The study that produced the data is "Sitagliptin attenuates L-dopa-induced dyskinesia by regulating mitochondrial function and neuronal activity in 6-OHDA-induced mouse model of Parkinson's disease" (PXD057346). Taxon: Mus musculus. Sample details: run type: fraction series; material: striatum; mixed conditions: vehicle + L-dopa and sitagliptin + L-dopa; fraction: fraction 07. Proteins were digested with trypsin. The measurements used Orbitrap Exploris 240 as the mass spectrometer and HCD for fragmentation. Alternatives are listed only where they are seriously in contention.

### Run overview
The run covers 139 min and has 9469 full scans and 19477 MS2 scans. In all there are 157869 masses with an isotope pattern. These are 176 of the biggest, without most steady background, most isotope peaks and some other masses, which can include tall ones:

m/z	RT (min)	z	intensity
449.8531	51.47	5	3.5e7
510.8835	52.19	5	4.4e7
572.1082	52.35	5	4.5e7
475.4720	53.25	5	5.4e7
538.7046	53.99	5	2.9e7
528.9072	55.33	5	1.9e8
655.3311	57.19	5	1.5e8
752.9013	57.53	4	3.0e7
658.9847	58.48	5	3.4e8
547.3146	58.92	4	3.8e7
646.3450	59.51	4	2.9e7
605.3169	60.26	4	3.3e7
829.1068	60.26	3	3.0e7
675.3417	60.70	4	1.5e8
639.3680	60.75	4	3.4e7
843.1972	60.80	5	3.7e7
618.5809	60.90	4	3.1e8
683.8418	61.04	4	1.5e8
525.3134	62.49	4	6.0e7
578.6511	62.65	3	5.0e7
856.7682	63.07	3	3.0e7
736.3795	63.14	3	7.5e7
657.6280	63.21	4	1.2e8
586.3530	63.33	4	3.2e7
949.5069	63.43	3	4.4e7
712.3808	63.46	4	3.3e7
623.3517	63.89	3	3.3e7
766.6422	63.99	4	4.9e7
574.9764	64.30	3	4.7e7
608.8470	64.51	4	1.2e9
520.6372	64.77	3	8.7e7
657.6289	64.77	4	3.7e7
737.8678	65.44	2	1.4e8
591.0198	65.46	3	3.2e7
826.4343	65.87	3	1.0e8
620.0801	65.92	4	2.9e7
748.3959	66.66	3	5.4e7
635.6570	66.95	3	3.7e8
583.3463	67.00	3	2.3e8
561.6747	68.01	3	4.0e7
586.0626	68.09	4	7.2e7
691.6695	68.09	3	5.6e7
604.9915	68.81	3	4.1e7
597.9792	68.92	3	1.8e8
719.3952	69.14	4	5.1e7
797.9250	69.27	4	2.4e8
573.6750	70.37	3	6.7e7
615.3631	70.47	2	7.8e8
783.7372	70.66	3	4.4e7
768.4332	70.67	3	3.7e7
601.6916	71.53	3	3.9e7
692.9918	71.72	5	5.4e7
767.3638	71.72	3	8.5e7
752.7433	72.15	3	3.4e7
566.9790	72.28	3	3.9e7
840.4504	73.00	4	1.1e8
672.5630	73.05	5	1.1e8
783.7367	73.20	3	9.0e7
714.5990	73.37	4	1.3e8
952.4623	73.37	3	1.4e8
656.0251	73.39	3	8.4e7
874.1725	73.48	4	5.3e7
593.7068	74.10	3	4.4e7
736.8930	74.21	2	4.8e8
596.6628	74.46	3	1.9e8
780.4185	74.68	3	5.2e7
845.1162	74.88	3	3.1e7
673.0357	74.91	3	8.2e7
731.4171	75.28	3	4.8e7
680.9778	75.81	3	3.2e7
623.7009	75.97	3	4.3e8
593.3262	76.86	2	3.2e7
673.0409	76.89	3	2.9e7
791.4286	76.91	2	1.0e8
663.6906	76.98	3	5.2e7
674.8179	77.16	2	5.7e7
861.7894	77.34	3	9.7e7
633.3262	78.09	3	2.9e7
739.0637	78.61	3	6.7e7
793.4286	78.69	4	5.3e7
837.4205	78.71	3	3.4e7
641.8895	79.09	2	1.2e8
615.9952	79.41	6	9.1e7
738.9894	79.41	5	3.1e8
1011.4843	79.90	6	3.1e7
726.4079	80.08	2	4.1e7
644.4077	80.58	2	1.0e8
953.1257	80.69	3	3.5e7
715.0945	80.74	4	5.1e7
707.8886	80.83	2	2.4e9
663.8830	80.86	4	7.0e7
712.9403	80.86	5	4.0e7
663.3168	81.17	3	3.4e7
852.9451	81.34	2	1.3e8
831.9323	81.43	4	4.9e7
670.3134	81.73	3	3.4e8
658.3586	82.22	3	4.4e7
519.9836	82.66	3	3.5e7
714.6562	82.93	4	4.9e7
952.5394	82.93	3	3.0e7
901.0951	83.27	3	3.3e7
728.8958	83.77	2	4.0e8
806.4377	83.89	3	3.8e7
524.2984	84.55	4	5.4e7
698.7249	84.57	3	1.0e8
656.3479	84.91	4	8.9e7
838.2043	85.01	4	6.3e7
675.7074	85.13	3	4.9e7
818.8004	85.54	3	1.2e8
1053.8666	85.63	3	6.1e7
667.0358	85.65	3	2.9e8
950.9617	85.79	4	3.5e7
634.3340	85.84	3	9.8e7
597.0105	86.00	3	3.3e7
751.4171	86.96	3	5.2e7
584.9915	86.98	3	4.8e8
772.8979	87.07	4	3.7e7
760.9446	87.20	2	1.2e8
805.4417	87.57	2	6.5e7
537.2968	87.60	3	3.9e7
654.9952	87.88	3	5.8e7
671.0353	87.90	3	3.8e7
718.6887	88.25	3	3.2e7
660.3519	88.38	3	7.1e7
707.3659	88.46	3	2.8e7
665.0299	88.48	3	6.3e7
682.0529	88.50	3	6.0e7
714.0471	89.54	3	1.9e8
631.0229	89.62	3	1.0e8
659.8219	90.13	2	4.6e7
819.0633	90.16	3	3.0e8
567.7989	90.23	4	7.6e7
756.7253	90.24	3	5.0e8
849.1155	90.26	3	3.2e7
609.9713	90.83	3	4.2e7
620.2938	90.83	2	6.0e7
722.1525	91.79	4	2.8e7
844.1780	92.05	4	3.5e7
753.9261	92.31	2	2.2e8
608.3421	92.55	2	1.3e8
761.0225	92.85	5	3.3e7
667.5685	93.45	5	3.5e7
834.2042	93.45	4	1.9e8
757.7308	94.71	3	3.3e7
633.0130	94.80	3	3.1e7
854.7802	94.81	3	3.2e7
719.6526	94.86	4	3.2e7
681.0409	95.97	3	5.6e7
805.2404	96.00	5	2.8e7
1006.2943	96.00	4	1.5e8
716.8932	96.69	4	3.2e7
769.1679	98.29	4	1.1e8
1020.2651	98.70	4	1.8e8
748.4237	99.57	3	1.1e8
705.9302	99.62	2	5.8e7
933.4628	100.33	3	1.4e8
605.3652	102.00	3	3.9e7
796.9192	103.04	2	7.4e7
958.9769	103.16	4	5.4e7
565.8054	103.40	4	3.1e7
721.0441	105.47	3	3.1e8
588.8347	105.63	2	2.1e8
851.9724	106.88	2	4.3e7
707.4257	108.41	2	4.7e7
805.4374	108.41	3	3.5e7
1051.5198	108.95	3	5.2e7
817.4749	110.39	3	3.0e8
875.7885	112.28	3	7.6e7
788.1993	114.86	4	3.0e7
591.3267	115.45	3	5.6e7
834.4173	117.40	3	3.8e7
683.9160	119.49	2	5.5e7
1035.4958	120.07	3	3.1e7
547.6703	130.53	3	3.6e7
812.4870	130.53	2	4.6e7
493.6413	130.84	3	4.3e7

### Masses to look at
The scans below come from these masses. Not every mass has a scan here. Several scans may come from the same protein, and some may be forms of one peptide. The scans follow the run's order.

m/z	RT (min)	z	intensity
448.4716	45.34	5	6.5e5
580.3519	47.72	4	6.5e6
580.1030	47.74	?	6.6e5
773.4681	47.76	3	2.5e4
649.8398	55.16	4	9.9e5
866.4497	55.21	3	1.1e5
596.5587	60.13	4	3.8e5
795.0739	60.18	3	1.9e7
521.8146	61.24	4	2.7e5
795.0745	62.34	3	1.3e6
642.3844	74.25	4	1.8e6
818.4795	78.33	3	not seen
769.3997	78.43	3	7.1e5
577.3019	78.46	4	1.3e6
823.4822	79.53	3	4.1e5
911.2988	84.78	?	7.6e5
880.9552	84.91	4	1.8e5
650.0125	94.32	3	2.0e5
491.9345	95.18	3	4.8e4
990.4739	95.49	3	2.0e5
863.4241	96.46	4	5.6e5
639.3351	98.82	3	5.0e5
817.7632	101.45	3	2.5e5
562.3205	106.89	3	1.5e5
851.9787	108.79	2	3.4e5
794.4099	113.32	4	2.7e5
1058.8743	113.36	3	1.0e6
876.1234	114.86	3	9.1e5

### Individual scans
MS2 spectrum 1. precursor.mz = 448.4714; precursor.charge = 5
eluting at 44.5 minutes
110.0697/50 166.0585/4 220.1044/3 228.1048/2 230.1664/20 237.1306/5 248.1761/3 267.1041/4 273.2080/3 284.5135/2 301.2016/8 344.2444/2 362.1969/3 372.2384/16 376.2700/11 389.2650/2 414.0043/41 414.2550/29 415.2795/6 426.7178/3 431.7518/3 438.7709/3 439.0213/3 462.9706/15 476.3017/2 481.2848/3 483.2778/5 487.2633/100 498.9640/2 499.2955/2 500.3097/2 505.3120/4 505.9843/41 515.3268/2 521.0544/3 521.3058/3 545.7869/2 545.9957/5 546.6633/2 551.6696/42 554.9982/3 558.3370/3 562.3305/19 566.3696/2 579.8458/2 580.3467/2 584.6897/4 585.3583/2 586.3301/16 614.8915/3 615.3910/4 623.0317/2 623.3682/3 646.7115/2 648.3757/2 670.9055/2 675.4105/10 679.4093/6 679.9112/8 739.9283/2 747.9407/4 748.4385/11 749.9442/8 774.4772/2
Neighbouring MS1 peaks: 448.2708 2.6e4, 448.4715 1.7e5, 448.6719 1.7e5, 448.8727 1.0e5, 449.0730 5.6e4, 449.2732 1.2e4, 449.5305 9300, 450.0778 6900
Best match: [TMT6plex]-AADVHEVRK[TMT6plex]VLGEK[TMT6plex]
Estimated confidence: almost certain
Labelled peaks:
487.26,b3
110.07,Imm-H
551.67,y10³⁺
505.98,y9³⁺
230.17,cleaved tag
562.33,y3
372.24,b2
586.33,b4
462.97,y8³⁺
376.27,y1
675.41,y4
301.20,b1
237.13,int VH
584.69,y11³⁺
267.10,int HE
505.31,y2
623.37,y12³⁺ iso1
273.21,a1
362.20,b5²⁺
558.34,a4
426.72,b6²⁺
646.71,y13³⁺
344.24,a2
545.79,b8-NH3²⁺
566.37,y6²⁺
623.03,y12³⁺
774.48,y5

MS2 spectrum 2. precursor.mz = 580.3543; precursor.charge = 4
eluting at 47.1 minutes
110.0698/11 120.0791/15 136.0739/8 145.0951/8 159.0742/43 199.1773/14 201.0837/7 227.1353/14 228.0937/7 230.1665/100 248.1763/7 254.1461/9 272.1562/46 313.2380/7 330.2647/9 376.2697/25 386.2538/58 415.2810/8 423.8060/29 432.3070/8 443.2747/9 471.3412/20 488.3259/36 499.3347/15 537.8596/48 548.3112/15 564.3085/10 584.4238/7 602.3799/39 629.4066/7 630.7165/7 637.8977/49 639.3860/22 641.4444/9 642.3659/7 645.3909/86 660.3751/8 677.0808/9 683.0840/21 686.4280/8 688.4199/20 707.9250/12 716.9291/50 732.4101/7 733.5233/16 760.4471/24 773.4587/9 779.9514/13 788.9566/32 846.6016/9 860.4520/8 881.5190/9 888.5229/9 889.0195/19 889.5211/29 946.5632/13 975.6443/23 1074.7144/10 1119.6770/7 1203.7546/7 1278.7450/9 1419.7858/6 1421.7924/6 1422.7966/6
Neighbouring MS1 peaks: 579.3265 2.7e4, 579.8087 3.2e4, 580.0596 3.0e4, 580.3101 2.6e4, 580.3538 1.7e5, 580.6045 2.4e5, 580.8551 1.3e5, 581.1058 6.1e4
Best match: TGLIK[TMT6plex]GSGTAEVELK[TMT6plex]K[TMT6plex]
Estimated confidence: almost certain
Labelled peaks:
230.17,cleaved tag
645.39,y12³⁺
716.93,y9²⁺
637.90,y7²⁺
537.86,y5²⁺
272.16,b3
159.07,b2
602.38,y6²⁺
488.33,y4²⁺
788.96,y11²⁺
423.81,y3²⁺
376.27,y1
760.45,y10²⁺
975.64,y4
683.08,y13³⁺
471.34,int IK[TMT6plex]
688.42,y8²⁺
733.52,y2
779.95,y11-H2O²⁺
707.93,y9-H2O²⁺
1074.71,y5
254.15,b3-H2O
846.60,y3
641.44,int GLIK[TMT6plex]
415.28,int K[TMT6plex]G
201.08,int AE
584.42,int LIK[TMT6plex]
1203.75,y6

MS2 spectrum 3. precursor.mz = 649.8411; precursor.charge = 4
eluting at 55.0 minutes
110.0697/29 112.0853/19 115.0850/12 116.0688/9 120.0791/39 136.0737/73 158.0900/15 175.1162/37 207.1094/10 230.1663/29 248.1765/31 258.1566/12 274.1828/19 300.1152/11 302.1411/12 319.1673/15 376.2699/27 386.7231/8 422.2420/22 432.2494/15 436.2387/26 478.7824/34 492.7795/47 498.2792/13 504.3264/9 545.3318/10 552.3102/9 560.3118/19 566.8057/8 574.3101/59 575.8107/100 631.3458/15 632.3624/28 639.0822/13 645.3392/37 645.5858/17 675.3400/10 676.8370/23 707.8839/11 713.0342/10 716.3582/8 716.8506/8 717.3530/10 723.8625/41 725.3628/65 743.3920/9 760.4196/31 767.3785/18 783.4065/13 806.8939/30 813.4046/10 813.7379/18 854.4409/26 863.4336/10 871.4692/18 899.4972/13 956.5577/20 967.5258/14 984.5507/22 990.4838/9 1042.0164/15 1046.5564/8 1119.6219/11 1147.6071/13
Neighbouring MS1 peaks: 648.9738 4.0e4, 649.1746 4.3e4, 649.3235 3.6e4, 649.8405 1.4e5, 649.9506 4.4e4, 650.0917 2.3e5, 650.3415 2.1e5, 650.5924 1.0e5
Best match: [TMT6plex]-ERPTSAIYPSDSFRQSLLGSR
Estimated confidence: almost certain
Labelled peaks:
575.81,y10²⁺
136.07,Imm-Y
725.36,y13²⁺
574.31,b8²⁺
492.78,b7²⁺
723.86,b11²⁺
120.08,Imm-F
175.12,y1
645.34,prec-H2O⁴⁺
760.42,y7
806.89,y14²⁺
230.17,cleaved tag
632.36,y6
436.24,b6²⁺
854.44,b6-NH3
676.84,y12²⁺
984.55,b7
956.56,a7
112.09,Imm-R-NH3
871.47,b6
767.38,b12²⁺
645.59,prec-NH3⁴⁺
319.17,y3
158.09,y1-NH3
432.25,y4
967.53,b7-NH3
899.50,y8-NH3
1147.61,b8
783.41,b5-NH3
498.28,b2-NH3
258.16,b2²⁺
302.14,y3-NH3
1119.62,a8
300.12,int PSD
545.33,y5
717.35,y13-NH3²⁺ iso1
863.43,y15²⁺
743.39,y7-NH3
716.36,y13-H2O²⁺
716.85,y13-NH3²⁺
566.81,y10-H2O²⁺
1046.56,y9-NH3

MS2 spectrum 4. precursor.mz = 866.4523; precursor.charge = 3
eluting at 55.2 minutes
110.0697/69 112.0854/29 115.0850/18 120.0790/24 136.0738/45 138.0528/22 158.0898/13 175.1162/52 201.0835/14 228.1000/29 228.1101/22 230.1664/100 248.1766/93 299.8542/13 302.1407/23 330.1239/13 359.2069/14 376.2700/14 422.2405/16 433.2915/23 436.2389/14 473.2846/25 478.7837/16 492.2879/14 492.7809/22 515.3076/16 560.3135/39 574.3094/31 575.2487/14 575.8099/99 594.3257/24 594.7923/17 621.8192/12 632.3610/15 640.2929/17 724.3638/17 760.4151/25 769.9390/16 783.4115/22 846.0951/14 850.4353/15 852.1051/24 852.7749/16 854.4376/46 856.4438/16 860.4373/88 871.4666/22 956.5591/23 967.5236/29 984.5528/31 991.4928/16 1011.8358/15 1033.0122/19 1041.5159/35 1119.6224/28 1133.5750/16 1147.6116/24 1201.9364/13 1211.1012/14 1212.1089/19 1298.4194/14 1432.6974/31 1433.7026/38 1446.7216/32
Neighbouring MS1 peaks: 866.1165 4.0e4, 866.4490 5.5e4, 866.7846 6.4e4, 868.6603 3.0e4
Best match: [TMT6plex]-ERPTSAIYPSDSFRQSLLGSR as its M+1 isotope
Estimated confidence: highly likely
Labelled peaks:
230.17,cleaved tag
575.81,y10²⁺
860.44,prec-NH3³⁺
175.12,y1
854.44,y15-H2O²⁺
136.07,Imm-Y
1433.70,y13-NH3 iso1
1041.52,y19²⁺
1446.72,b11
574.31,b8²⁺
984.55,b7
1432.70,y13-NH3
112.09,Imm-R-NH3
967.52,b7-NH3
1119.62,a8
760.42,y7
1147.61,b8
120.08,Imm-F
956.56,a7
302.14,y3-NH3
871.47,b6
492.78,b7²⁺
783.41,b5-NH3
1033.01,y19-NH3²⁺
515.31,b2
632.36,y6
359.21,b1
436.24,b6²⁺
158.09,y1-NH3

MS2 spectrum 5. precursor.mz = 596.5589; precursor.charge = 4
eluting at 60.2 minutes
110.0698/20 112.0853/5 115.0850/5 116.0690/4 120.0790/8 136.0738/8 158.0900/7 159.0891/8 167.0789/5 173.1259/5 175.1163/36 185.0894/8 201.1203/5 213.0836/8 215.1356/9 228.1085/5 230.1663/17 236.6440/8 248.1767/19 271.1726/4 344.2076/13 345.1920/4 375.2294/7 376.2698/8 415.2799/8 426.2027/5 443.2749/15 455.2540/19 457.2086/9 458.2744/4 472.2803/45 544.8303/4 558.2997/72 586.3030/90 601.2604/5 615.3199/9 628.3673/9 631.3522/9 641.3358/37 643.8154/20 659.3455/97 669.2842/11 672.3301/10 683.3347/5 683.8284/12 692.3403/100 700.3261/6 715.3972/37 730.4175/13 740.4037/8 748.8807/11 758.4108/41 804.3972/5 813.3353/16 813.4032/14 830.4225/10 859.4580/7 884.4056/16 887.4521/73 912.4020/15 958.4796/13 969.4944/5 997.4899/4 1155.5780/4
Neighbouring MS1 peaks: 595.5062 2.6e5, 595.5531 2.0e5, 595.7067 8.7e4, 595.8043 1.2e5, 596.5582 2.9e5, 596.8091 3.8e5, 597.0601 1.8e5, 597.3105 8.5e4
Best match: [TMT6plex]-NVDTVEIPDGRQDSGVPSLR
Estimated confidence: almost certain
Labelled peaks:
692.34,y13²⁺
659.35,b4
586.30,y11²⁺
887.45,b6
558.30,b3
472.28,y4
758.41,b5
715.40,y7
641.34,b4-H2O
175.12,y1
643.82,y12²⁺
455.25,y4-NH3
230.17,cleaved tag
443.27,b2
813.40,y15²⁺
730.42,a5
344.21,b1
958.48,y9
683.83,y13-NH3²⁺
669.28,int PDGRQD
748.88,y14²⁺
830.42,y8
631.35,a4
628.37,y6
457.21,int DGRQ
236.64,y4²⁺
185.09,int PS
415.28,a2
213.08,int PD
740.40,b5-H2O
859.46,a6
375.23,y3
158.09,y1-NH3
804.40,y15-H2O²⁺
201.12,int TV
683.33,y13-H2O²⁺
173.13,int TV-CO
112.09,Imm-R-NH3
426.20,int PDGR
167.08,int PS-H2O
271.17,y2-NH3

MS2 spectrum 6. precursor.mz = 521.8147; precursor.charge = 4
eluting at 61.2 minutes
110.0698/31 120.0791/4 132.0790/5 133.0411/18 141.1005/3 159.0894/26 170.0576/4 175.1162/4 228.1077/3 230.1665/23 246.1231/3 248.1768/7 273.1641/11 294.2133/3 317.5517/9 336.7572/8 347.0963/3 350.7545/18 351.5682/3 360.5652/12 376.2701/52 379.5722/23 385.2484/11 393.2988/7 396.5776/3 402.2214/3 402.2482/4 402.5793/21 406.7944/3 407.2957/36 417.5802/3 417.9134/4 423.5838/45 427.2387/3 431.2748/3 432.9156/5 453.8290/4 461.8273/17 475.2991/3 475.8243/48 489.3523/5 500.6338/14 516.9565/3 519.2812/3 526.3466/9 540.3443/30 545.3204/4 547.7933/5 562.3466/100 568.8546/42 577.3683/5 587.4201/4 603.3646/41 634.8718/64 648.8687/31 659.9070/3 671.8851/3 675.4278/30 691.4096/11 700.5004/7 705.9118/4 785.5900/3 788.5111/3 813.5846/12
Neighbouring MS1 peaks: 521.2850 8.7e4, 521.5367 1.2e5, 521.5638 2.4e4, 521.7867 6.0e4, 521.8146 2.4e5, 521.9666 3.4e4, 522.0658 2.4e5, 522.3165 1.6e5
Best match: [TMT6plex]-K[TMT6plex]LIHEGC[Carbamidomethyl]LLWK[TMT6plex]
Estimated confidence: almost certain
Labelled peaks:
562.35,y2
376.27,y1
475.82,b4²⁺
568.85,b6²⁺
407.30,b3²⁺
110.07,Imm-H
648.87,b7²⁺
540.34,b5²⁺
675.43,y3
159.09,Imm-W
230.17,cleaved tag
379.57,b6³⁺
350.75,b2²⁺
133.04,Imm-C(cam)
813.58,b3
360.57,b5³⁺
273.16,y2-NH3²⁺
317.55,b4³⁺
700.50,b2
432.92,b7³⁺
545.32,y2-NH3
587.42,b1
788.51,y4
785.59,a3
294.21,b1²⁺
347.10,int EGC[Carbamidomethyl]

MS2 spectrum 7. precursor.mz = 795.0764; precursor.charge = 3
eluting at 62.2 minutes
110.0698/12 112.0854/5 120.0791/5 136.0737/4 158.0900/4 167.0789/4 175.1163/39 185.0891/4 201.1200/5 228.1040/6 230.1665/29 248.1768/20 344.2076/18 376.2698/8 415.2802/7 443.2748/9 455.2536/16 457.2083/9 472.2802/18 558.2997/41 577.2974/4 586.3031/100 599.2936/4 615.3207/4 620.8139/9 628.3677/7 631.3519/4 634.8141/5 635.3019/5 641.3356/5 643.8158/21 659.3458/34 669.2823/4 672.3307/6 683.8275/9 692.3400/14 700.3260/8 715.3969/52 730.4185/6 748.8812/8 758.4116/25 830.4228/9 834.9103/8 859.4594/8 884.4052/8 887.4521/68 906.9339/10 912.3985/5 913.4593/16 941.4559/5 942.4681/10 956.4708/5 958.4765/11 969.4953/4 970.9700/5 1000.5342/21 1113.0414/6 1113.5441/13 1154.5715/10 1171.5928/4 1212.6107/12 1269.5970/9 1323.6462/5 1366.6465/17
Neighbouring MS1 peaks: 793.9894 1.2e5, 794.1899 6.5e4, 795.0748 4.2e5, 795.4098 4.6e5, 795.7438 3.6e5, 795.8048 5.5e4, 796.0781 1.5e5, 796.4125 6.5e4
Same neutral mass as scan 5, in a different charge state, but 2 min later. Shared peaks include scan 5's y6, y7, y8, y9, y11²⁺, y12²⁺, y13²⁺ and y14²⁺.
Best match: [TMT6plex]-NVDTVEIPDGRQDSGVPSLR
Estimated confidence: almost certain
Labelled peaks:
586.30,y11²⁺
887.45,b6
715.40,y7
558.30,b3
175.12,y1
659.35,b4
230.17,cleaved tag
758.41,b5
1000.53,b7
643.82,y12²⁺
344.21,b1
472.28,y4
1366.65,y13-NH3
913.46,y17²⁺
455.25,y4-NH3
692.34,y13²⁺
1212.61,b9
958.48,y9
1154.57,y11-NH3
906.93,b15²⁺
683.83,y13-NH3²⁺
457.21,int DGRQ
443.27,b2
1269.60,y12-NH3
830.42,y8
859.46,a6
748.88,y14²⁺
834.91,b13²⁺
415.28,a2
628.37,y6
730.42,a5
635.30,y12-NH3²⁺
941.46,y9-NH3
641.34,b4-H2O
956.47,b16²⁺
634.81,y12-H2O²⁺
201.12,int TV
112.09,Imm-R-NH3
970.97,y18²⁺
1171.59,y11
185.09,int PS
669.28,int PDGRQD
577.30,y11-H2O²⁺
167.08,int PS-H2O
631.35,a4
158.09,y1-NH3

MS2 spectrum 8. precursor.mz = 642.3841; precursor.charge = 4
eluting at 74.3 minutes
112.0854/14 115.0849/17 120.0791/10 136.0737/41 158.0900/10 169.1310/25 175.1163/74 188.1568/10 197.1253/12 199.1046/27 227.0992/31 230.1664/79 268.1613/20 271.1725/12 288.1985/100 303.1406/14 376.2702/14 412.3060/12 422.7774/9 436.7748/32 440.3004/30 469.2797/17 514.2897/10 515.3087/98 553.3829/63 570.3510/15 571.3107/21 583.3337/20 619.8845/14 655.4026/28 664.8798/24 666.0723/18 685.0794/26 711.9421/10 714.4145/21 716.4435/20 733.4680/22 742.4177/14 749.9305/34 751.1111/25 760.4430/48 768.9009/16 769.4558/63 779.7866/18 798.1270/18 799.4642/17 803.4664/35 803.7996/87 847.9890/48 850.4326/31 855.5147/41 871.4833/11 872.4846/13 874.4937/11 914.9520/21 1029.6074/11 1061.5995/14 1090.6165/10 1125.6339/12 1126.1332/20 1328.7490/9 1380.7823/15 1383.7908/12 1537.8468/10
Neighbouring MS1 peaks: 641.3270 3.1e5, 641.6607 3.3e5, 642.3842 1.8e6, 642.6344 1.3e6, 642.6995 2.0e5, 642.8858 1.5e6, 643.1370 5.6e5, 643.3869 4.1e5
Best match: [TMT6plex]-PILYRPVAVALDTK[TMT6plex]GPEIR
Estimated confidence: almost certain
Labelled peaks:
288.20,y2
515.31,y7²⁺
230.17,cleaved tag
175.12,y1
769.46,b12²⁺
553.38,b3
847.99,y14²⁺
760.44,b17³⁺
136.07,Imm-Y
855.51,b5-NH3
749.93,y12²⁺
436.77,b5²⁺
227.10,int PE
440.30,b2
655.40,b10²⁺
199.10,int PE-CO
685.08,b15³⁺
169.13,int PV-CO
664.88,y10²⁺
571.31,y5
714.41,y11²⁺
716.44,b4
268.16,int PVA
666.07,b14³⁺
799.46,y13²⁺
570.35,b8²⁺
112.09,Imm-R-NH3
619.88,b9²⁺
271.17,y2-NH3
412.31,a2
197.13,int PV
1029.61,y7
514.29,y4
158.09,y1-NH3
711.94,b11²⁺
1328.75,y10

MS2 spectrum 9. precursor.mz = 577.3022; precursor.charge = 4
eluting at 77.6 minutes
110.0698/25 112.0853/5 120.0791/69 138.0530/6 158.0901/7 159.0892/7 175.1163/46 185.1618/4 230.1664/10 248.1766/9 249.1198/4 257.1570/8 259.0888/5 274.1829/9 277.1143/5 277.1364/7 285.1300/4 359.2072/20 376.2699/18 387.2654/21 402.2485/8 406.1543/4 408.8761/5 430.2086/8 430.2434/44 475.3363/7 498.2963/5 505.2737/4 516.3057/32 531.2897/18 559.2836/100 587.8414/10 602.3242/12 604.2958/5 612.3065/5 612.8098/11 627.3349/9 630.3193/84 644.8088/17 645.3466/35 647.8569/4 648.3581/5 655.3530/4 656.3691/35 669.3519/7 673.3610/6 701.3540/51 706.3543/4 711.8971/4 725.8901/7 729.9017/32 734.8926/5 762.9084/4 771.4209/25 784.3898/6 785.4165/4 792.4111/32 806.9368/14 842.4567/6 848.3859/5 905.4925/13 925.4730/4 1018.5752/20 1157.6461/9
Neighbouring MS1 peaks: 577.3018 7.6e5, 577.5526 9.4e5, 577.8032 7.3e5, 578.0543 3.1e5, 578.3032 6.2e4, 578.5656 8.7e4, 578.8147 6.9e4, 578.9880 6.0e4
Best match: [TMT6plex]-EAEAAM[Oxidation]FHRLLFEELVR
Estimated confidence: almost certain
Labelled peaks:
559.28,b3
630.32,b4
120.08,Imm-F
701.35,b5
175.12,y1
430.24,b2
656.37,y10²⁺
645.35,y5
792.41,y6
516.31,y4
729.90,y11²⁺
110.07,Imm-H
387.27,y3
359.21,b1
1018.58,y8
531.29,a3
644.81,b9²⁺
905.49,y7
602.32,a4
587.84,y9²⁺
230.17,cleaved tag
274.18,y2
1157.65,y9-NH3
627.33,y5-H2O
257.16,y2-NH3
402.25,a2
430.21,b9³⁺
158.09,y1-NH3
673.36,a5
784.39,b6-CH4SO
848.39,b6
277.11,int FE
612.31,b4-H2O
648.36,y10-NH3²⁺ iso1
112.09,Imm-R-NH3
498.30,y4-H2O
259.09,int EE
249.12,int FE-CO
647.86,y10-NH3²⁺
406.15,int FEE
285.13,int FH

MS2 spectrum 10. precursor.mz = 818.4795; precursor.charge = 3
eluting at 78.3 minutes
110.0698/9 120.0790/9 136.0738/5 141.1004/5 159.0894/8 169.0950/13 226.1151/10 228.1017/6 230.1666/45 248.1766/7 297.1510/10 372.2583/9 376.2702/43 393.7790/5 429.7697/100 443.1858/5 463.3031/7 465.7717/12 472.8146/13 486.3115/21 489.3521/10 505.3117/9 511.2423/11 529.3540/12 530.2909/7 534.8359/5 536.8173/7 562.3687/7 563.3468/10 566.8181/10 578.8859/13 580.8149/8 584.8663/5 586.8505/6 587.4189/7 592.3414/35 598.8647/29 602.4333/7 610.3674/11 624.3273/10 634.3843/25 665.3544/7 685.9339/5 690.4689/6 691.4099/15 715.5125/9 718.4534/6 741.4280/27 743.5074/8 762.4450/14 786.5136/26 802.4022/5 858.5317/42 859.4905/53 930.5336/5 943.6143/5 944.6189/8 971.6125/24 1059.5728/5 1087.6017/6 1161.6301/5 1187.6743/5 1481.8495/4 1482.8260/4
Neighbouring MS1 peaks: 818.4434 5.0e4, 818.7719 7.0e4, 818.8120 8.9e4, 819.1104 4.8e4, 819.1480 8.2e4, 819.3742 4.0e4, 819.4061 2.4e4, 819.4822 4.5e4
Best match: [TMT6plex]-K[TMT6plex]GVN[Deamidated]LPGAAVDLPAVSEK[TMT6plex]
Estimated confidence: almost certain
Labelled peaks:
429.77,b4²⁺
859.49,y6
230.17,cleaved tag
376.27,y1
858.53,b4
592.34,y3
598.86,b8²⁺
741.43,b11²⁺
634.38,b9²⁺
971.61,b5
486.31,b5²⁺
691.41,y4
762.45,y5
169.10,int PA
511.24,int PGAAVD
297.15,int PGAA
563.35,b7²⁺
226.12,int PGA
505.31,y2
372.26,b3²⁺
715.51,a3
743.51,b3
587.42,b1
1087.60,y8
141.10,int PA-CO
534.84,b6²⁺
943.61,a5
1482.83,y13
1481.85,b11

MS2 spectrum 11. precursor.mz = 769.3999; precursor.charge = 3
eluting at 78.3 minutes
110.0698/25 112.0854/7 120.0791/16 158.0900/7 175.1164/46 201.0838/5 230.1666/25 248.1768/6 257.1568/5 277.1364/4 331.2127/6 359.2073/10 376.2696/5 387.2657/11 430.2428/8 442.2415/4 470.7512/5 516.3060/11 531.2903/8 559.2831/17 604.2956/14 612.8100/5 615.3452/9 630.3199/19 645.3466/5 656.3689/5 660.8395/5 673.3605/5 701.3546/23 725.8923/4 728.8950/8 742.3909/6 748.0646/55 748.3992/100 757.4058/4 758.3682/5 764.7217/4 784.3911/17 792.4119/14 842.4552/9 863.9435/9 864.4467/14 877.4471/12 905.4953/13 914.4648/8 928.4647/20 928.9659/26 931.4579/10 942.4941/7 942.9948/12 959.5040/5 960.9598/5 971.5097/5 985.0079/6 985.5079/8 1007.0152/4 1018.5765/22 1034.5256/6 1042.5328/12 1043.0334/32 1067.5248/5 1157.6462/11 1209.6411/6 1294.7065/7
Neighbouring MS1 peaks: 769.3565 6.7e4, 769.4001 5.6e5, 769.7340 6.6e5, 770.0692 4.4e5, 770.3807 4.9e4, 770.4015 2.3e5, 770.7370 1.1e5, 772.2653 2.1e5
Same neutral mass as scan 9, at another charge. Shared peaks include that scan's y1, y3, y4, y5, y6, y7, y8 and y10²⁺.
Best match: [TMT6plex]-EAEAAM[Oxidation]FHRLLFEELVR
Estimated confidence: almost certain
Labelled peaks:
748.40,prec-CH4SO³⁺ iso1
748.06,prec-CH4SO³⁺
175.12,y1
230.17,cleaved tag
110.07,Imm-H
701.35,b5
1018.58,y8
630.32,b4
784.39,b6-CH4SO
559.28,b3
120.08,Imm-F
792.41,y6
905.50,y7
1157.65,y9-NH3
516.31,y4
387.27,y3
359.21,b1
931.46,b7-CH4SO
531.29,a3
430.24,b2
112.09,Imm-R-NH3
158.09,y1-NH3
1294.71,y10-NH3
331.21,a1
257.16,y2-NH3
656.37,y10²⁺
645.35,y5
673.36,a5

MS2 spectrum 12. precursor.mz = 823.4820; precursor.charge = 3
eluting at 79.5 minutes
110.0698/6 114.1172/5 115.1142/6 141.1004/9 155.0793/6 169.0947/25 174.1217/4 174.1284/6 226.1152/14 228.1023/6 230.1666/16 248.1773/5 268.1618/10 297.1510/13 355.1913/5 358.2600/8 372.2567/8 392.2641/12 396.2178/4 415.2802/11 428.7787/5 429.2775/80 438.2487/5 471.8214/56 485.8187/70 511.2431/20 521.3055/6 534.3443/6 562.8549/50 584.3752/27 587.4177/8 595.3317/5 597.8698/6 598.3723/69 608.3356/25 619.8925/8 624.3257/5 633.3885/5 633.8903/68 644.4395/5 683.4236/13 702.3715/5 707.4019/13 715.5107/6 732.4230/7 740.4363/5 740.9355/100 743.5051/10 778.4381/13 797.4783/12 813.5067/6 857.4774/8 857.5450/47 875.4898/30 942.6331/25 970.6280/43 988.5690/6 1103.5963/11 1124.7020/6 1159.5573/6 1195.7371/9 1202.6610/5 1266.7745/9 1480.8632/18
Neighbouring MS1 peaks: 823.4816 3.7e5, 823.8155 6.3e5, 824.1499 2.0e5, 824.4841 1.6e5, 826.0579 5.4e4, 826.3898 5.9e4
Best match: unidentified

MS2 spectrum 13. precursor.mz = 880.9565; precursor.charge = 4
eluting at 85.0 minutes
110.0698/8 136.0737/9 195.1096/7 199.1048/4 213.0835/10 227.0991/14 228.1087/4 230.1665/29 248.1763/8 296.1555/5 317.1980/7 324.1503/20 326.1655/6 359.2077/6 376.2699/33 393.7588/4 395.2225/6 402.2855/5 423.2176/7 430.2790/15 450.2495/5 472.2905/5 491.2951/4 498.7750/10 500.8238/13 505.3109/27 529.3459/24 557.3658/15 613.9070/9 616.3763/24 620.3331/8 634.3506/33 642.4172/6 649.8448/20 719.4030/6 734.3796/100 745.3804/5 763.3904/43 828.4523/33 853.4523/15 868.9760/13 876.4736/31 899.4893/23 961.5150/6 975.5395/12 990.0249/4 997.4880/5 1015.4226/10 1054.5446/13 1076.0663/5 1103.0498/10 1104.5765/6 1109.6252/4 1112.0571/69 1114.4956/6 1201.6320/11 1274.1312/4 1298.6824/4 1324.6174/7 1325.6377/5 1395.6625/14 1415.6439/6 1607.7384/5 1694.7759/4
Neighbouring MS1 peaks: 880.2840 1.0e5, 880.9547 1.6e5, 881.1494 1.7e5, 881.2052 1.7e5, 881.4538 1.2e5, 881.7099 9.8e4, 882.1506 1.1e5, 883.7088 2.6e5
Best match: [TMT6plex]-SLVSPDAPLVGVRTDGQGEDPPEVLEEEK[TMT6plex]
Estimated confidence: almost certain
Labelled peaks:
1112.06,b20²⁺
763.39,y4
376.27,y1
828.45,b6
634.35,y3
876.47,y5
230.17,cleaved tag
505.31,y2
529.35,b3
616.38,b4
899.49,b7
649.84,y9²⁺
324.15,int PPE
430.28,b2
227.10,int PE
868.98,b15²⁺
1054.54,b19²⁺
975.54,y6
1201.63,y8
1103.05,b20-H2O²⁺
213.08,int PD
317.20,b1
195.11,int PP
423.22,int PPEV
961.52,b17²⁺
1104.58,y7
326.17,int PEV
402.29,a2
745.38,y4-H2O
199.10,int PE-CO
1298.68,y9
990.02,b18²⁺
1109.63,b9

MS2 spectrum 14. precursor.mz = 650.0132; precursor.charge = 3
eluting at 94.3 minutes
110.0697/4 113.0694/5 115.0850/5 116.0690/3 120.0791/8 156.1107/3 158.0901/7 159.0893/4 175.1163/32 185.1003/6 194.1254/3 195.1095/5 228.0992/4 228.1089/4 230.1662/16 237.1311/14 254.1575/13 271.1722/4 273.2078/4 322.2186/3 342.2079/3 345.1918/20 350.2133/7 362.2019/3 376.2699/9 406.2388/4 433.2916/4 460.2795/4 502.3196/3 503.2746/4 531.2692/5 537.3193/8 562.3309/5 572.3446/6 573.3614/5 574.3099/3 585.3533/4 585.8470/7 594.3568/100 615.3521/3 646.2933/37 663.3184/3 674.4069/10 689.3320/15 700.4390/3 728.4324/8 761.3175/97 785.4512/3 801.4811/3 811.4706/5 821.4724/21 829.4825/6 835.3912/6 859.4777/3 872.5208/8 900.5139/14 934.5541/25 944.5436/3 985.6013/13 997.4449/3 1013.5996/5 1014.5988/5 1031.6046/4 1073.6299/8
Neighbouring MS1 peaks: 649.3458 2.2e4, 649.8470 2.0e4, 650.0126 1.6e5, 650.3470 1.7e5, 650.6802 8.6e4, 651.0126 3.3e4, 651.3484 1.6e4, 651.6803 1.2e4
Best match: [TMT6plex]-DWDDPRLFTLTALR
Estimated confidence: almost certain
Labelled peaks:
594.36,y10²⁺
761.32,b4
646.29,b3
175.12,y1
934.55,y8
821.47,y7
345.19,b1
230.17,cleaved tag
254.16,int PR
674.41,y6
728.43,int PRLFTL
537.32,y9-NH3²⁺
120.08,Imm-F
1073.63,y9-NH3
585.85,y10-NH3²⁺
158.09,y1-NH3
531.27,b2
573.36,y5
503.27,a2
271.17,y2-NH3
585.35,y10-H2O²⁺
159.09,Imm-W
460.28,y4
342.21,y3-NH3
997.44,b6-NH3
615.35,int PRLFT
362.20,int LFT

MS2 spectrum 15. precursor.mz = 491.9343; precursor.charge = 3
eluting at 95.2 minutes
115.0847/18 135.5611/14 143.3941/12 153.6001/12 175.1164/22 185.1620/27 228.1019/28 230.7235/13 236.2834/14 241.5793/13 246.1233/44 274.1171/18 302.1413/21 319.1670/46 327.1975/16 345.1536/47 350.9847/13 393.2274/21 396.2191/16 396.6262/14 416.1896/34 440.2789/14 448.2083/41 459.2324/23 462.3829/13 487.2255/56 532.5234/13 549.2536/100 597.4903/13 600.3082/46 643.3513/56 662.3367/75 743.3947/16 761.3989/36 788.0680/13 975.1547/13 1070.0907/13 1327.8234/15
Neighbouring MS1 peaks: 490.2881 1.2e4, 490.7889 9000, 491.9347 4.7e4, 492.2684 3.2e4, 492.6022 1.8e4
Best match: C[Carbamidomethyl]LAAALIVLTESGR
Estimated confidence: almost certain
Labelled peaks:
549.25,y5
662.34,y6
487.23,b5
345.15,b3
600.31,b6
319.17,y3
246.12,a2
448.21,y4
761.40,y7
416.19,b4
459.23,a5
175.12,y1
302.14,y3-NH3
274.12,b2
327.20,int LAAA
743.39,y7-H2O

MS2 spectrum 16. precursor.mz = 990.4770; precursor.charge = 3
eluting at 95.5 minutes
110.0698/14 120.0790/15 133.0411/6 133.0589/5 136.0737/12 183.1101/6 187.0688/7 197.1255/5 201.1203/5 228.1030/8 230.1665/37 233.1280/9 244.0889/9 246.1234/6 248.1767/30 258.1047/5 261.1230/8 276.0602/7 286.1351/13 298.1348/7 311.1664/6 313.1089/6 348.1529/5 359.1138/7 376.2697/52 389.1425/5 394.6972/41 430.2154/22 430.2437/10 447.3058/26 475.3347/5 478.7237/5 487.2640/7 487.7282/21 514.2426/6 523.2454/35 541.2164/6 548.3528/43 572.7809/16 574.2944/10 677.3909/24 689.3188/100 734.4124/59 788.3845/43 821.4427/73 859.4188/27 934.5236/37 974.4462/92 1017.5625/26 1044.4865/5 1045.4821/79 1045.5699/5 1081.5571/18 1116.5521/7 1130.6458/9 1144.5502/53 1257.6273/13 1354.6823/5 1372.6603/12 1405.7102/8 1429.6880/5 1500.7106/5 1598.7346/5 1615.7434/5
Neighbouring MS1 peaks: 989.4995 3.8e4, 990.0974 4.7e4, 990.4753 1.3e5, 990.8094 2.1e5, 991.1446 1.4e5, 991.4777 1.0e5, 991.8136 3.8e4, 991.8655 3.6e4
Best match: [TMT6plex]-AEGSDVAN[Deamidated]AVLDGADC[Carbamidomethyl]IM[Oxidation]LSGETAK[TMT6plex]
Estimated confidence: almost certain
Labelled peaks:
689.32,b5
974.45,b8
1045.48,b9
821.44,y6
734.41,y5
1144.55,b10
376.27,y1
788.38,b6
548.35,y3
230.17,cleaved tag
934.52,y7
859.42,b7
447.31,y2
1017.56,y8-CH4SO
677.39,y4
1081.56,y8
286.14,int DVA
1257.63,b11
1372.66,b12
574.29,b4
430.24,b2
233.13,int IM[Oxidation]-CO
1130.65,y9-CH4SO
244.09,int DGA
261.12,int IM[Oxidation]
359.11,int DGAD
187.07,int EG
487.26,b3
276.06,int DC[Carbamidomethyl]
1116.55,a10
133.04,Imm-C(cam)
183.11,int LS-H2O
1500.71,b14
1615.74,b15
389.14,int DC[Carbamidomethyl]I
348.15,int M[Oxidation]LS
258.10,int AN[Deamidated]A
201.12,int LS
1429.69,b13

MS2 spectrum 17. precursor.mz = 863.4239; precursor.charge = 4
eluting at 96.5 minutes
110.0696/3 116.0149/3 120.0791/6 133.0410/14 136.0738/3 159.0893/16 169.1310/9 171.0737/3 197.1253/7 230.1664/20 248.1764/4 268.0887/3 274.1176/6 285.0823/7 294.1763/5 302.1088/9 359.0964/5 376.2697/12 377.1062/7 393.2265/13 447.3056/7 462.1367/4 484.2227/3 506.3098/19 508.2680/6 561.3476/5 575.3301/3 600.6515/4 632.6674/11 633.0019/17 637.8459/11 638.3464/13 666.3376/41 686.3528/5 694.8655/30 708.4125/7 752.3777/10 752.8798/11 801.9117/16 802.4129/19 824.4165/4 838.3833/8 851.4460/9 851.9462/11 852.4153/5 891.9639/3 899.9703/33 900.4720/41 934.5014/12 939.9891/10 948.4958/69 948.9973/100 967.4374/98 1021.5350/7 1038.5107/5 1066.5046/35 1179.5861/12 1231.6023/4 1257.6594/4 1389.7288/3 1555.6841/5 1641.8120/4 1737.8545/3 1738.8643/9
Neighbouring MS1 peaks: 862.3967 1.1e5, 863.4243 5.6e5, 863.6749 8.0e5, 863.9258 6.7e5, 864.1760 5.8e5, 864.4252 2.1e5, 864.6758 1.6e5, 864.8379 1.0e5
Best match: [TMT6plex]-YLC[Carbamidomethyl]WDVLC[Carbamidomethyl]TDPPVVDNPRSPEFNAK[TMT6plex]
Estimated confidence: almost certain
Labelled peaks:
949.00,y15²⁺ iso1
967.44,b5
948.50,y15²⁺
900.47,y14²⁺ iso1
666.34,b3
1066.50,b6
899.97,y14²⁺
694.87,y10²⁺
230.17,cleaved tag
802.41,y12²⁺ iso1
506.31,b2
633.00,y15³⁺ iso1
801.91,y12²⁺
159.09,Imm-W
133.04,Imm-C(cam)
638.35,a3
393.23,b1
1179.59,b7
376.27,y1
934.50,y6
637.85,y9²⁺
632.67,y15³⁺
851.95,y13²⁺ iso1
752.88,y11²⁺ iso1
939.99,y15-NH3²⁺
752.38,y11²⁺
302.11,int WD
169.13,int PV-CO
851.45,y13²⁺
197.13,int PV
377.11,int C[Carbamidomethyl]TD
708.41,y4
447.31,y2
1021.54,y7
274.12,int LC[Carbamidomethyl]
508.27,int PPVVD
120.08,Imm-F
359.10,int C[Carbamidomethyl]TD-H2O
1038.51,a6
561.35,y3
852.42,b4
1555.68,b10
686.35,y10-NH3²⁺
294.18,int PPV
462.14,int C[Carbamidomethyl]WD
824.42,a4
1257.66,y9-NH3
136.07,Imm-Y

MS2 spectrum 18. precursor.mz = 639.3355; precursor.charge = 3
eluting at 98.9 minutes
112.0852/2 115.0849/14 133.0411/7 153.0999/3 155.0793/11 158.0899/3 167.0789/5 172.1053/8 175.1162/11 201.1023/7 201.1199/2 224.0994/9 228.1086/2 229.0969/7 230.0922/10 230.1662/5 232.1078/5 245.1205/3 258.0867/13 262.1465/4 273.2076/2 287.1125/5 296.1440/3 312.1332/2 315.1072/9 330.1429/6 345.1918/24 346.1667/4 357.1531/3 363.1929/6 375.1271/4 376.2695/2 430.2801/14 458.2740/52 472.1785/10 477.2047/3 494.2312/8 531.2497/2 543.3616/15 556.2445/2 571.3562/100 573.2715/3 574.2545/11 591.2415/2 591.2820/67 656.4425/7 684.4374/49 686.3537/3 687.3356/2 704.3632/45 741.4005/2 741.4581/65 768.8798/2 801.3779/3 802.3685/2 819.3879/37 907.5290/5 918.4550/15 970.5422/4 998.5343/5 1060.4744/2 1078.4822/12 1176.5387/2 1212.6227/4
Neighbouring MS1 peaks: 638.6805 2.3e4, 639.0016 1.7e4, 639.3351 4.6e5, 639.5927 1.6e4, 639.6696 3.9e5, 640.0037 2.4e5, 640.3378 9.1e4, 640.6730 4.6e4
Best match: [TMT6plex]-DLLLGPC[Carbamidomethyl]VDLPMTSR
Estimated confidence: almost certain
Labelled peaks:
571.36,b3
591.28,y5
741.46,b5
458.27,b2
684.44,b4
704.36,y6
819.39,y7
345.19,b1
918.46,y8
543.36,a3
430.28,a2
258.09,int PC[Carbamidomethyl]
1078.48,y9
574.25,y5-NH3
155.08,int GP
175.12,y1
230.09,int PC[Carbamidomethyl]-CO
472.18,int PC[Carbamidomethyl]VD
315.11,int GPC[Carbamidomethyl]
494.23,y4
133.04,Imm-C(cam)
229.10,int PM
201.10,int PM-CO
656.44,a4
330.14,int PMT
363.19,y3
998.53,b7
230.17,cleaved tag
375.13,int C[Carbamidomethyl]VD
262.15,y2
346.17,y3-NH3
970.54,a7
1212.62,b9
296.14,y5²⁺
686.35,y6-H2O
158.09,y1-NH3
245.12,y2-NH3
357.15,int PC[Carbamidomethyl]V
477.20,y4-NH3
573.27,y5-H2O
801.38,y7-H2O
112.09,Imm-R-NH3
802.37,y7-NH3
312.13,int PMT-H2O
1060.47,y9-H2O
687.34,y6-NH3

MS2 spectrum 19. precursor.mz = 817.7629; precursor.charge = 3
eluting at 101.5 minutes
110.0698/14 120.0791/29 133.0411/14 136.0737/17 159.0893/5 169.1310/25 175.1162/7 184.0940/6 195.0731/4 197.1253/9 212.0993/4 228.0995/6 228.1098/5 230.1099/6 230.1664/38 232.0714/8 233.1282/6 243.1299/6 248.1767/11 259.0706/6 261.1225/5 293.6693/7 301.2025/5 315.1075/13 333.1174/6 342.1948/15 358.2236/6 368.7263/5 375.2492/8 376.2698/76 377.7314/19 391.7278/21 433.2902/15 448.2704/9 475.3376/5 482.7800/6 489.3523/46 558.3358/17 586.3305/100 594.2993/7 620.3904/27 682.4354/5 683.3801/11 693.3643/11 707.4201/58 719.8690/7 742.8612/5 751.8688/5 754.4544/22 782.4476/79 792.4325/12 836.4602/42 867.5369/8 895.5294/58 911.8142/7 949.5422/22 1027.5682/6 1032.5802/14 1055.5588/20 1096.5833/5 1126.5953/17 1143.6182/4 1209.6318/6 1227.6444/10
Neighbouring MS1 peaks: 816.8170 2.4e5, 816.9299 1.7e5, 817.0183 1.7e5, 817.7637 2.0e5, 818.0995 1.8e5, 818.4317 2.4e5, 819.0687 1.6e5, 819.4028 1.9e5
Best match: [TMT6plex]-AGK[Succinyl]PVIC[Carbamidomethyl]ATQM[Oxidation]LESMIK[TMT6plex]
Estimated confidence: highly likely
Labelled peaks:
586.33,b3
782.45,b5
376.27,y1
707.42,y4
895.53,b6
489.35,y2
836.46,y5
230.17,cleaved tag
620.39,y3
169.13,int PV-CO
949.54,y6
754.45,a5
391.73,b5²⁺
1055.56,b7
558.34,a3
1126.60,b8
342.19,b4²⁺
133.04,Imm-C(cam)
1032.58,y7-CH4SO
315.11,int C[Carbamidomethyl]AT-H2O
683.38,b4
1227.64,b9
197.13,int PV
448.27,b6²⁺
867.54,a6
232.07,int C[Carbamidomethyl]A
293.67,b3²⁺
358.22,b2
1027.57,a7
243.13,int LE
230.11,int TQ
333.12,int C[Carbamidomethyl]AT
1209.63,b9-H2O
233.13,int M[Oxidation]L-CO
261.12,int M[Oxidation]L
742.86,b11-H2O²⁺
751.87,b11²⁺
301.20,b1
1096.58,y7
212.10,int TQ-H2O

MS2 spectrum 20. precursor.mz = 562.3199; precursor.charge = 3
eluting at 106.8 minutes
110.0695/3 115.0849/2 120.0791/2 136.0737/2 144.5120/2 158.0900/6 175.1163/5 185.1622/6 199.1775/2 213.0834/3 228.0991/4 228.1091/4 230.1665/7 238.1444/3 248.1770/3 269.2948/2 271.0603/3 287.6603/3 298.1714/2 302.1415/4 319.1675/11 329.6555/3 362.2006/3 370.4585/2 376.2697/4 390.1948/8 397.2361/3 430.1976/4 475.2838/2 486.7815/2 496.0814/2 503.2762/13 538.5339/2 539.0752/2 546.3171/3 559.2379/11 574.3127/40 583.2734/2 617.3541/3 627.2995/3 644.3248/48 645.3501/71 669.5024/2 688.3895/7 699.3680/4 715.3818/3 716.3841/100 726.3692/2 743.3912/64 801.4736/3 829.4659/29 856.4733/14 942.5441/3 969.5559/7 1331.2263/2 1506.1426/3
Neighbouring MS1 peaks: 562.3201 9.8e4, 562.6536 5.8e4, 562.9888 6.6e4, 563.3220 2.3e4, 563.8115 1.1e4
Best match: [TMT6plex]-C[Carbamidomethyl]LAAALIVLT[Dehydrated]ESGR
Estimated confidence: about even
Other candidates: [TMT6plex]-C[Carbamidomethyl]LAAALIVLTE[Dehydrated]SGR [about even]
The fragments leave the site open.
Labelled peaks under the best match:
716.38,b5
645.35,b4
743.39,y7
644.32,y6
574.31,b3
829.47,b6
856.47,y8
503.28,b2
319.17,y3
390.19,b1
230.17,cleaved tag
969.56,y9
688.39,a5
158.09,y1-NH3
175.12,y1
430.20,y4-H2O
302.14,y3-NH3
627.30,y6-NH3
362.20,a1
617.35,a4
801.47,a6
546.32,a3
213.08,int T[Dehydrated]E
942.54,b7
475.28,a2
726.37,y7-NH3

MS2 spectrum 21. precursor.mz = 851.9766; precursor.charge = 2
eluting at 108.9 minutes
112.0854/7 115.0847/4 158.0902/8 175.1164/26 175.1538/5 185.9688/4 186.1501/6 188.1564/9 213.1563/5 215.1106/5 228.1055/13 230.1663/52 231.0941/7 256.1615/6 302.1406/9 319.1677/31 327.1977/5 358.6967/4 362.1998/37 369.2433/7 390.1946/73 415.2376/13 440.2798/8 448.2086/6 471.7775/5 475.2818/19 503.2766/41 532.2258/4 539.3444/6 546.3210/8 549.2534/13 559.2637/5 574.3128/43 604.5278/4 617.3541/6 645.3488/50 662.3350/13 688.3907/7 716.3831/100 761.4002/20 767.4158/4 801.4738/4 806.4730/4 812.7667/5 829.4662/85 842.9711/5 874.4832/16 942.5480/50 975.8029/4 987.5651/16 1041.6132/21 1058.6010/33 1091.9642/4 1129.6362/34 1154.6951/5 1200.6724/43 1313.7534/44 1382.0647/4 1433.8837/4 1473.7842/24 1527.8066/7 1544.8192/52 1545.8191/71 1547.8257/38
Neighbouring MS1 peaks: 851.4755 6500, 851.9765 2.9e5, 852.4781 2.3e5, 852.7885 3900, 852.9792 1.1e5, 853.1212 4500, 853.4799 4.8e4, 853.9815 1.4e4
Relative to scan 15, the neutral mass is about 229.16 Da heavier. The peaks in common include scan 15's y1, y3, y4, y5, y6 and y7. Shifted by that mass: scan 15's b2 to 503.28, b3 to 574.31, b4 to 645.35, b5 to 716.38, b6 to 829.47.
Best match: [TMT6plex]-C[Carbamidomethyl]LAAALIVLTESGR
Estimated confidence: almost certain
Labelled peaks:
716.38,b5
829.47,b6
390.19,b1
230.17,cleaved tag
942.55,b7
645.35,b4
1313.75,y13
1200.67,y12
574.31,b3
503.28,b2
362.20,a1
1129.64,y11
1058.60,y10
319.17,y3
175.12,y1
1041.61,b8
761.40,y7
475.28,a2
987.57,y9
874.48,y8
549.25,y5
662.34,y6
302.14,y3-NH3
546.32,a3
158.09,y1-NH3
369.24,int AALI
688.39,a5
112.09,Imm-R-NH3
231.09,int TE
617.35,a4
448.21,y4
256.16,int LAA
1154.70,b9
327.20,int LAAA
842.97,prec-H2O²⁺
213.16,int IV
215.11,y2-NH3
532.23,y5-NH3
801.47,a6

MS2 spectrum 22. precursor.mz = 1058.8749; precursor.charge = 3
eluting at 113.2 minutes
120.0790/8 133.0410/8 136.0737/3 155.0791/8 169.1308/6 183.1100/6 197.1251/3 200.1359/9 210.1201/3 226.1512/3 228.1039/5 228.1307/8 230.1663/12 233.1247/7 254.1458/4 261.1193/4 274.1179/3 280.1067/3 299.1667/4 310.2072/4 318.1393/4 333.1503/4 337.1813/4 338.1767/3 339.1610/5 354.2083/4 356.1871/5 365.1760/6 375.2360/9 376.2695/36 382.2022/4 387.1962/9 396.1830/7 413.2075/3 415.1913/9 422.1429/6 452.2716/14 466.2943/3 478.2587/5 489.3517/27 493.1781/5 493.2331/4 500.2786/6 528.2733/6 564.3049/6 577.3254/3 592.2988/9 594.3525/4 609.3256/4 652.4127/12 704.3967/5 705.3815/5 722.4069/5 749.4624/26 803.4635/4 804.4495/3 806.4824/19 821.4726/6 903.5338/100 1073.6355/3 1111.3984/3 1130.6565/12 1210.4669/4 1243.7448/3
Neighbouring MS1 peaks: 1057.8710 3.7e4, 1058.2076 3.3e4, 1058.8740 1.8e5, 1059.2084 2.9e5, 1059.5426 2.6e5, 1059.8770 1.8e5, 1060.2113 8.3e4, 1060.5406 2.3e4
Best match: QVQGPVLVEDTC[Carbamidomethyl]LC[Carbamidomethyl]FNALGGLPGPYIK[TMT6plex]
Estimated confidence: almost certain
Labelled peaks:
903.53,y6
376.27,y1
489.35,y2
749.46,y4
806.48,y5
452.27,y6²⁺
230.17,cleaved tag
652.41,y3
1130.66,y9
592.30,b6-NH3
375.24,y4²⁺
415.19,int PGPY
200.14,a2
120.08,Imm-F
155.08,int GP
228.13,b2
133.04,Imm-C(cam)
233.12,int PY-CO
396.18,b4-NH3
821.47,b8
169.13,int PV-CO
528.27,int PGPYI
422.14,int C[Carbamidomethyl]FN
493.18,int C[Carbamidomethyl]FNA
356.19,b3
339.16,b3-NH3
704.40,b7-H2O
722.41,b7
705.38,b7-NH3
261.12,int PY
310.21,int PVL
299.17,int NAL
333.15,int FNA
382.20,int VQGP
609.33,b6
318.14,int GPY
803.46,b8-H2O
254.15,int GPV
493.23,b5-NH3
136.07,Imm-Y
804.45,b8-NH3
338.18,b3-H2O
413.21,b4
210.12,b2-H2O
1073.64,y8
274.12,int C[Carbamidomethyl]L
1243.74,y10
197.13,int PV

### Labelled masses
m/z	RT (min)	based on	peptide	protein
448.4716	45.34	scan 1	[TMT6plex]-AADVHEVRK[TMT6plex]VLGEK[TMT6plex]	Pkm
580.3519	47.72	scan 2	TGLIK[TMT6plex]GSGTAEVELK[TMT6plex]K[TMT6plex]	Pkm
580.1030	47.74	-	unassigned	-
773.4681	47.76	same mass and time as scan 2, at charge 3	TGLIK[TMT6plex]GSGTAEVELK[TMT6plex]K[TMT6plex]	Pkm
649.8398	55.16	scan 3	[TMT6plex]-ERPTSAIYPSDSFRQSLLGSR	Arhgef2
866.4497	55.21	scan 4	[TMT6plex]-ERPTSAIYPSDSFRQSLLGSR as its M+1 isotope	Arhgef2
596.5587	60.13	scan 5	[TMT6plex]-NVDTVEIPDGRQDSGVPSLR	Irgq
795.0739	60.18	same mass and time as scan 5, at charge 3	[TMT6plex]-NVDTVEIPDGRQDSGVPSLR	Irgq
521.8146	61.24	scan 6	[TMT6plex]-K[TMT6plex]LIHEGC[Carbamidomethyl]LLWK[TMT6plex]	Arhgef2
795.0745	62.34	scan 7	[TMT6plex]-NVDTVEIPDGRQDSGVPSLR	Irgq
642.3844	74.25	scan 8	[TMT6plex]-PILYRPVAVALDTK[TMT6plex]GPEIR	Pkm
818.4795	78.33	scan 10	[TMT6plex]-K[TMT6plex]GVN[Deamidated]LPGAAVDLPAVSEK[TMT6plex]	Pkm
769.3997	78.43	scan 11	[TMT6plex]-EAEAAM[Oxidation]FHRLLFEELVR	a variant or close relative of Pkm
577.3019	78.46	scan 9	[TMT6plex]-EAEAAM[Oxidation]FHRLLFEELVR	a variant or close relative of Pkm
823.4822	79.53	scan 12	unassigned	-
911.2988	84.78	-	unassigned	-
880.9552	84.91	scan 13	[TMT6plex]-SLVSPDAPLVGVRTDGQGEDPPEVLEEEK[TMT6plex]	Irgq
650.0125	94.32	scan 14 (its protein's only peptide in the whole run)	[TMT6plex]-DWDDPRLFTLTALR	Qars1 (rests on one peptide)
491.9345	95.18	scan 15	C[Carbamidomethyl]LAAALIVLTESGR	a variant or close relative of Pkm
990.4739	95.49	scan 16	[TMT6plex]-AEGSDVAN[Deamidated]AVLDGADC[Carbamidomethyl]IM[Oxidation]LSGETAK[TMT6plex]	Pkm
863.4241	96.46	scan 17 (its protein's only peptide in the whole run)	[TMT6plex]-YLC[Carbamidomethyl]WDVLC[Carbamidomethyl]TDPPVVDNPRSPEFNAK[TMT6plex]	Man2b1 (rests on one peptide)
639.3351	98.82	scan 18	[TMT6plex]-DLLLGPC[Carbamidomethyl]VDLPMTSR	Arhgef2
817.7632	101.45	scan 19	[TMT6plex]-AGK[Succinyl]PVIC[Carbamidomethyl]ATQM[Oxidation]LESMIK[TMT6plex]	Pkm
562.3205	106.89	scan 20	[TMT6plex]-C[Carbamidomethyl]LAAALIVLT[Dehydrated]ESGR (site uncertain)	a variant or close relative of Pkm
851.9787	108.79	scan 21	[TMT6plex]-C[Carbamidomethyl]LAAALIVLTESGR	a variant or close relative of Pkm
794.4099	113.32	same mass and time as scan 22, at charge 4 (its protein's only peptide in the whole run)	QVQGPVLVEDTC[Carbamidomethyl]LC[Carbamidomethyl]FNALGGLPGPYIK[TMT6plex]	Itpa (rests on one peptide)
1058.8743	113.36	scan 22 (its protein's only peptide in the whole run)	QVQGPVLVEDTC[Carbamidomethyl]LC[Carbamidomethyl]FNALGGLPGPYIK[TMT6plex]	Itpa (rests on one peptide)
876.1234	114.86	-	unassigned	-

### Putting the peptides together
- Scans 1, 2, 8, 9, 10, 11, 15, 16, 19, 20 and 21: 8 peptides of Pyruvate kinase PKM (Pkm, P52480) or of its close relatives.
- Scans 3, 4, 6 and 18: 3 peptides of Rho guanine nucleotide exchange factor 2 (Arhgef2, Q60875). These scans cover residues 118-138, 473-483 and 668-682 of its 985 residues.
- Scans 5, 7 and 13: 2 peptides of Immunity-related GTPase family Q protein (Irgq, Q8VIM9). These scans cover residues 31-50 and 316-344 of its 583 residues.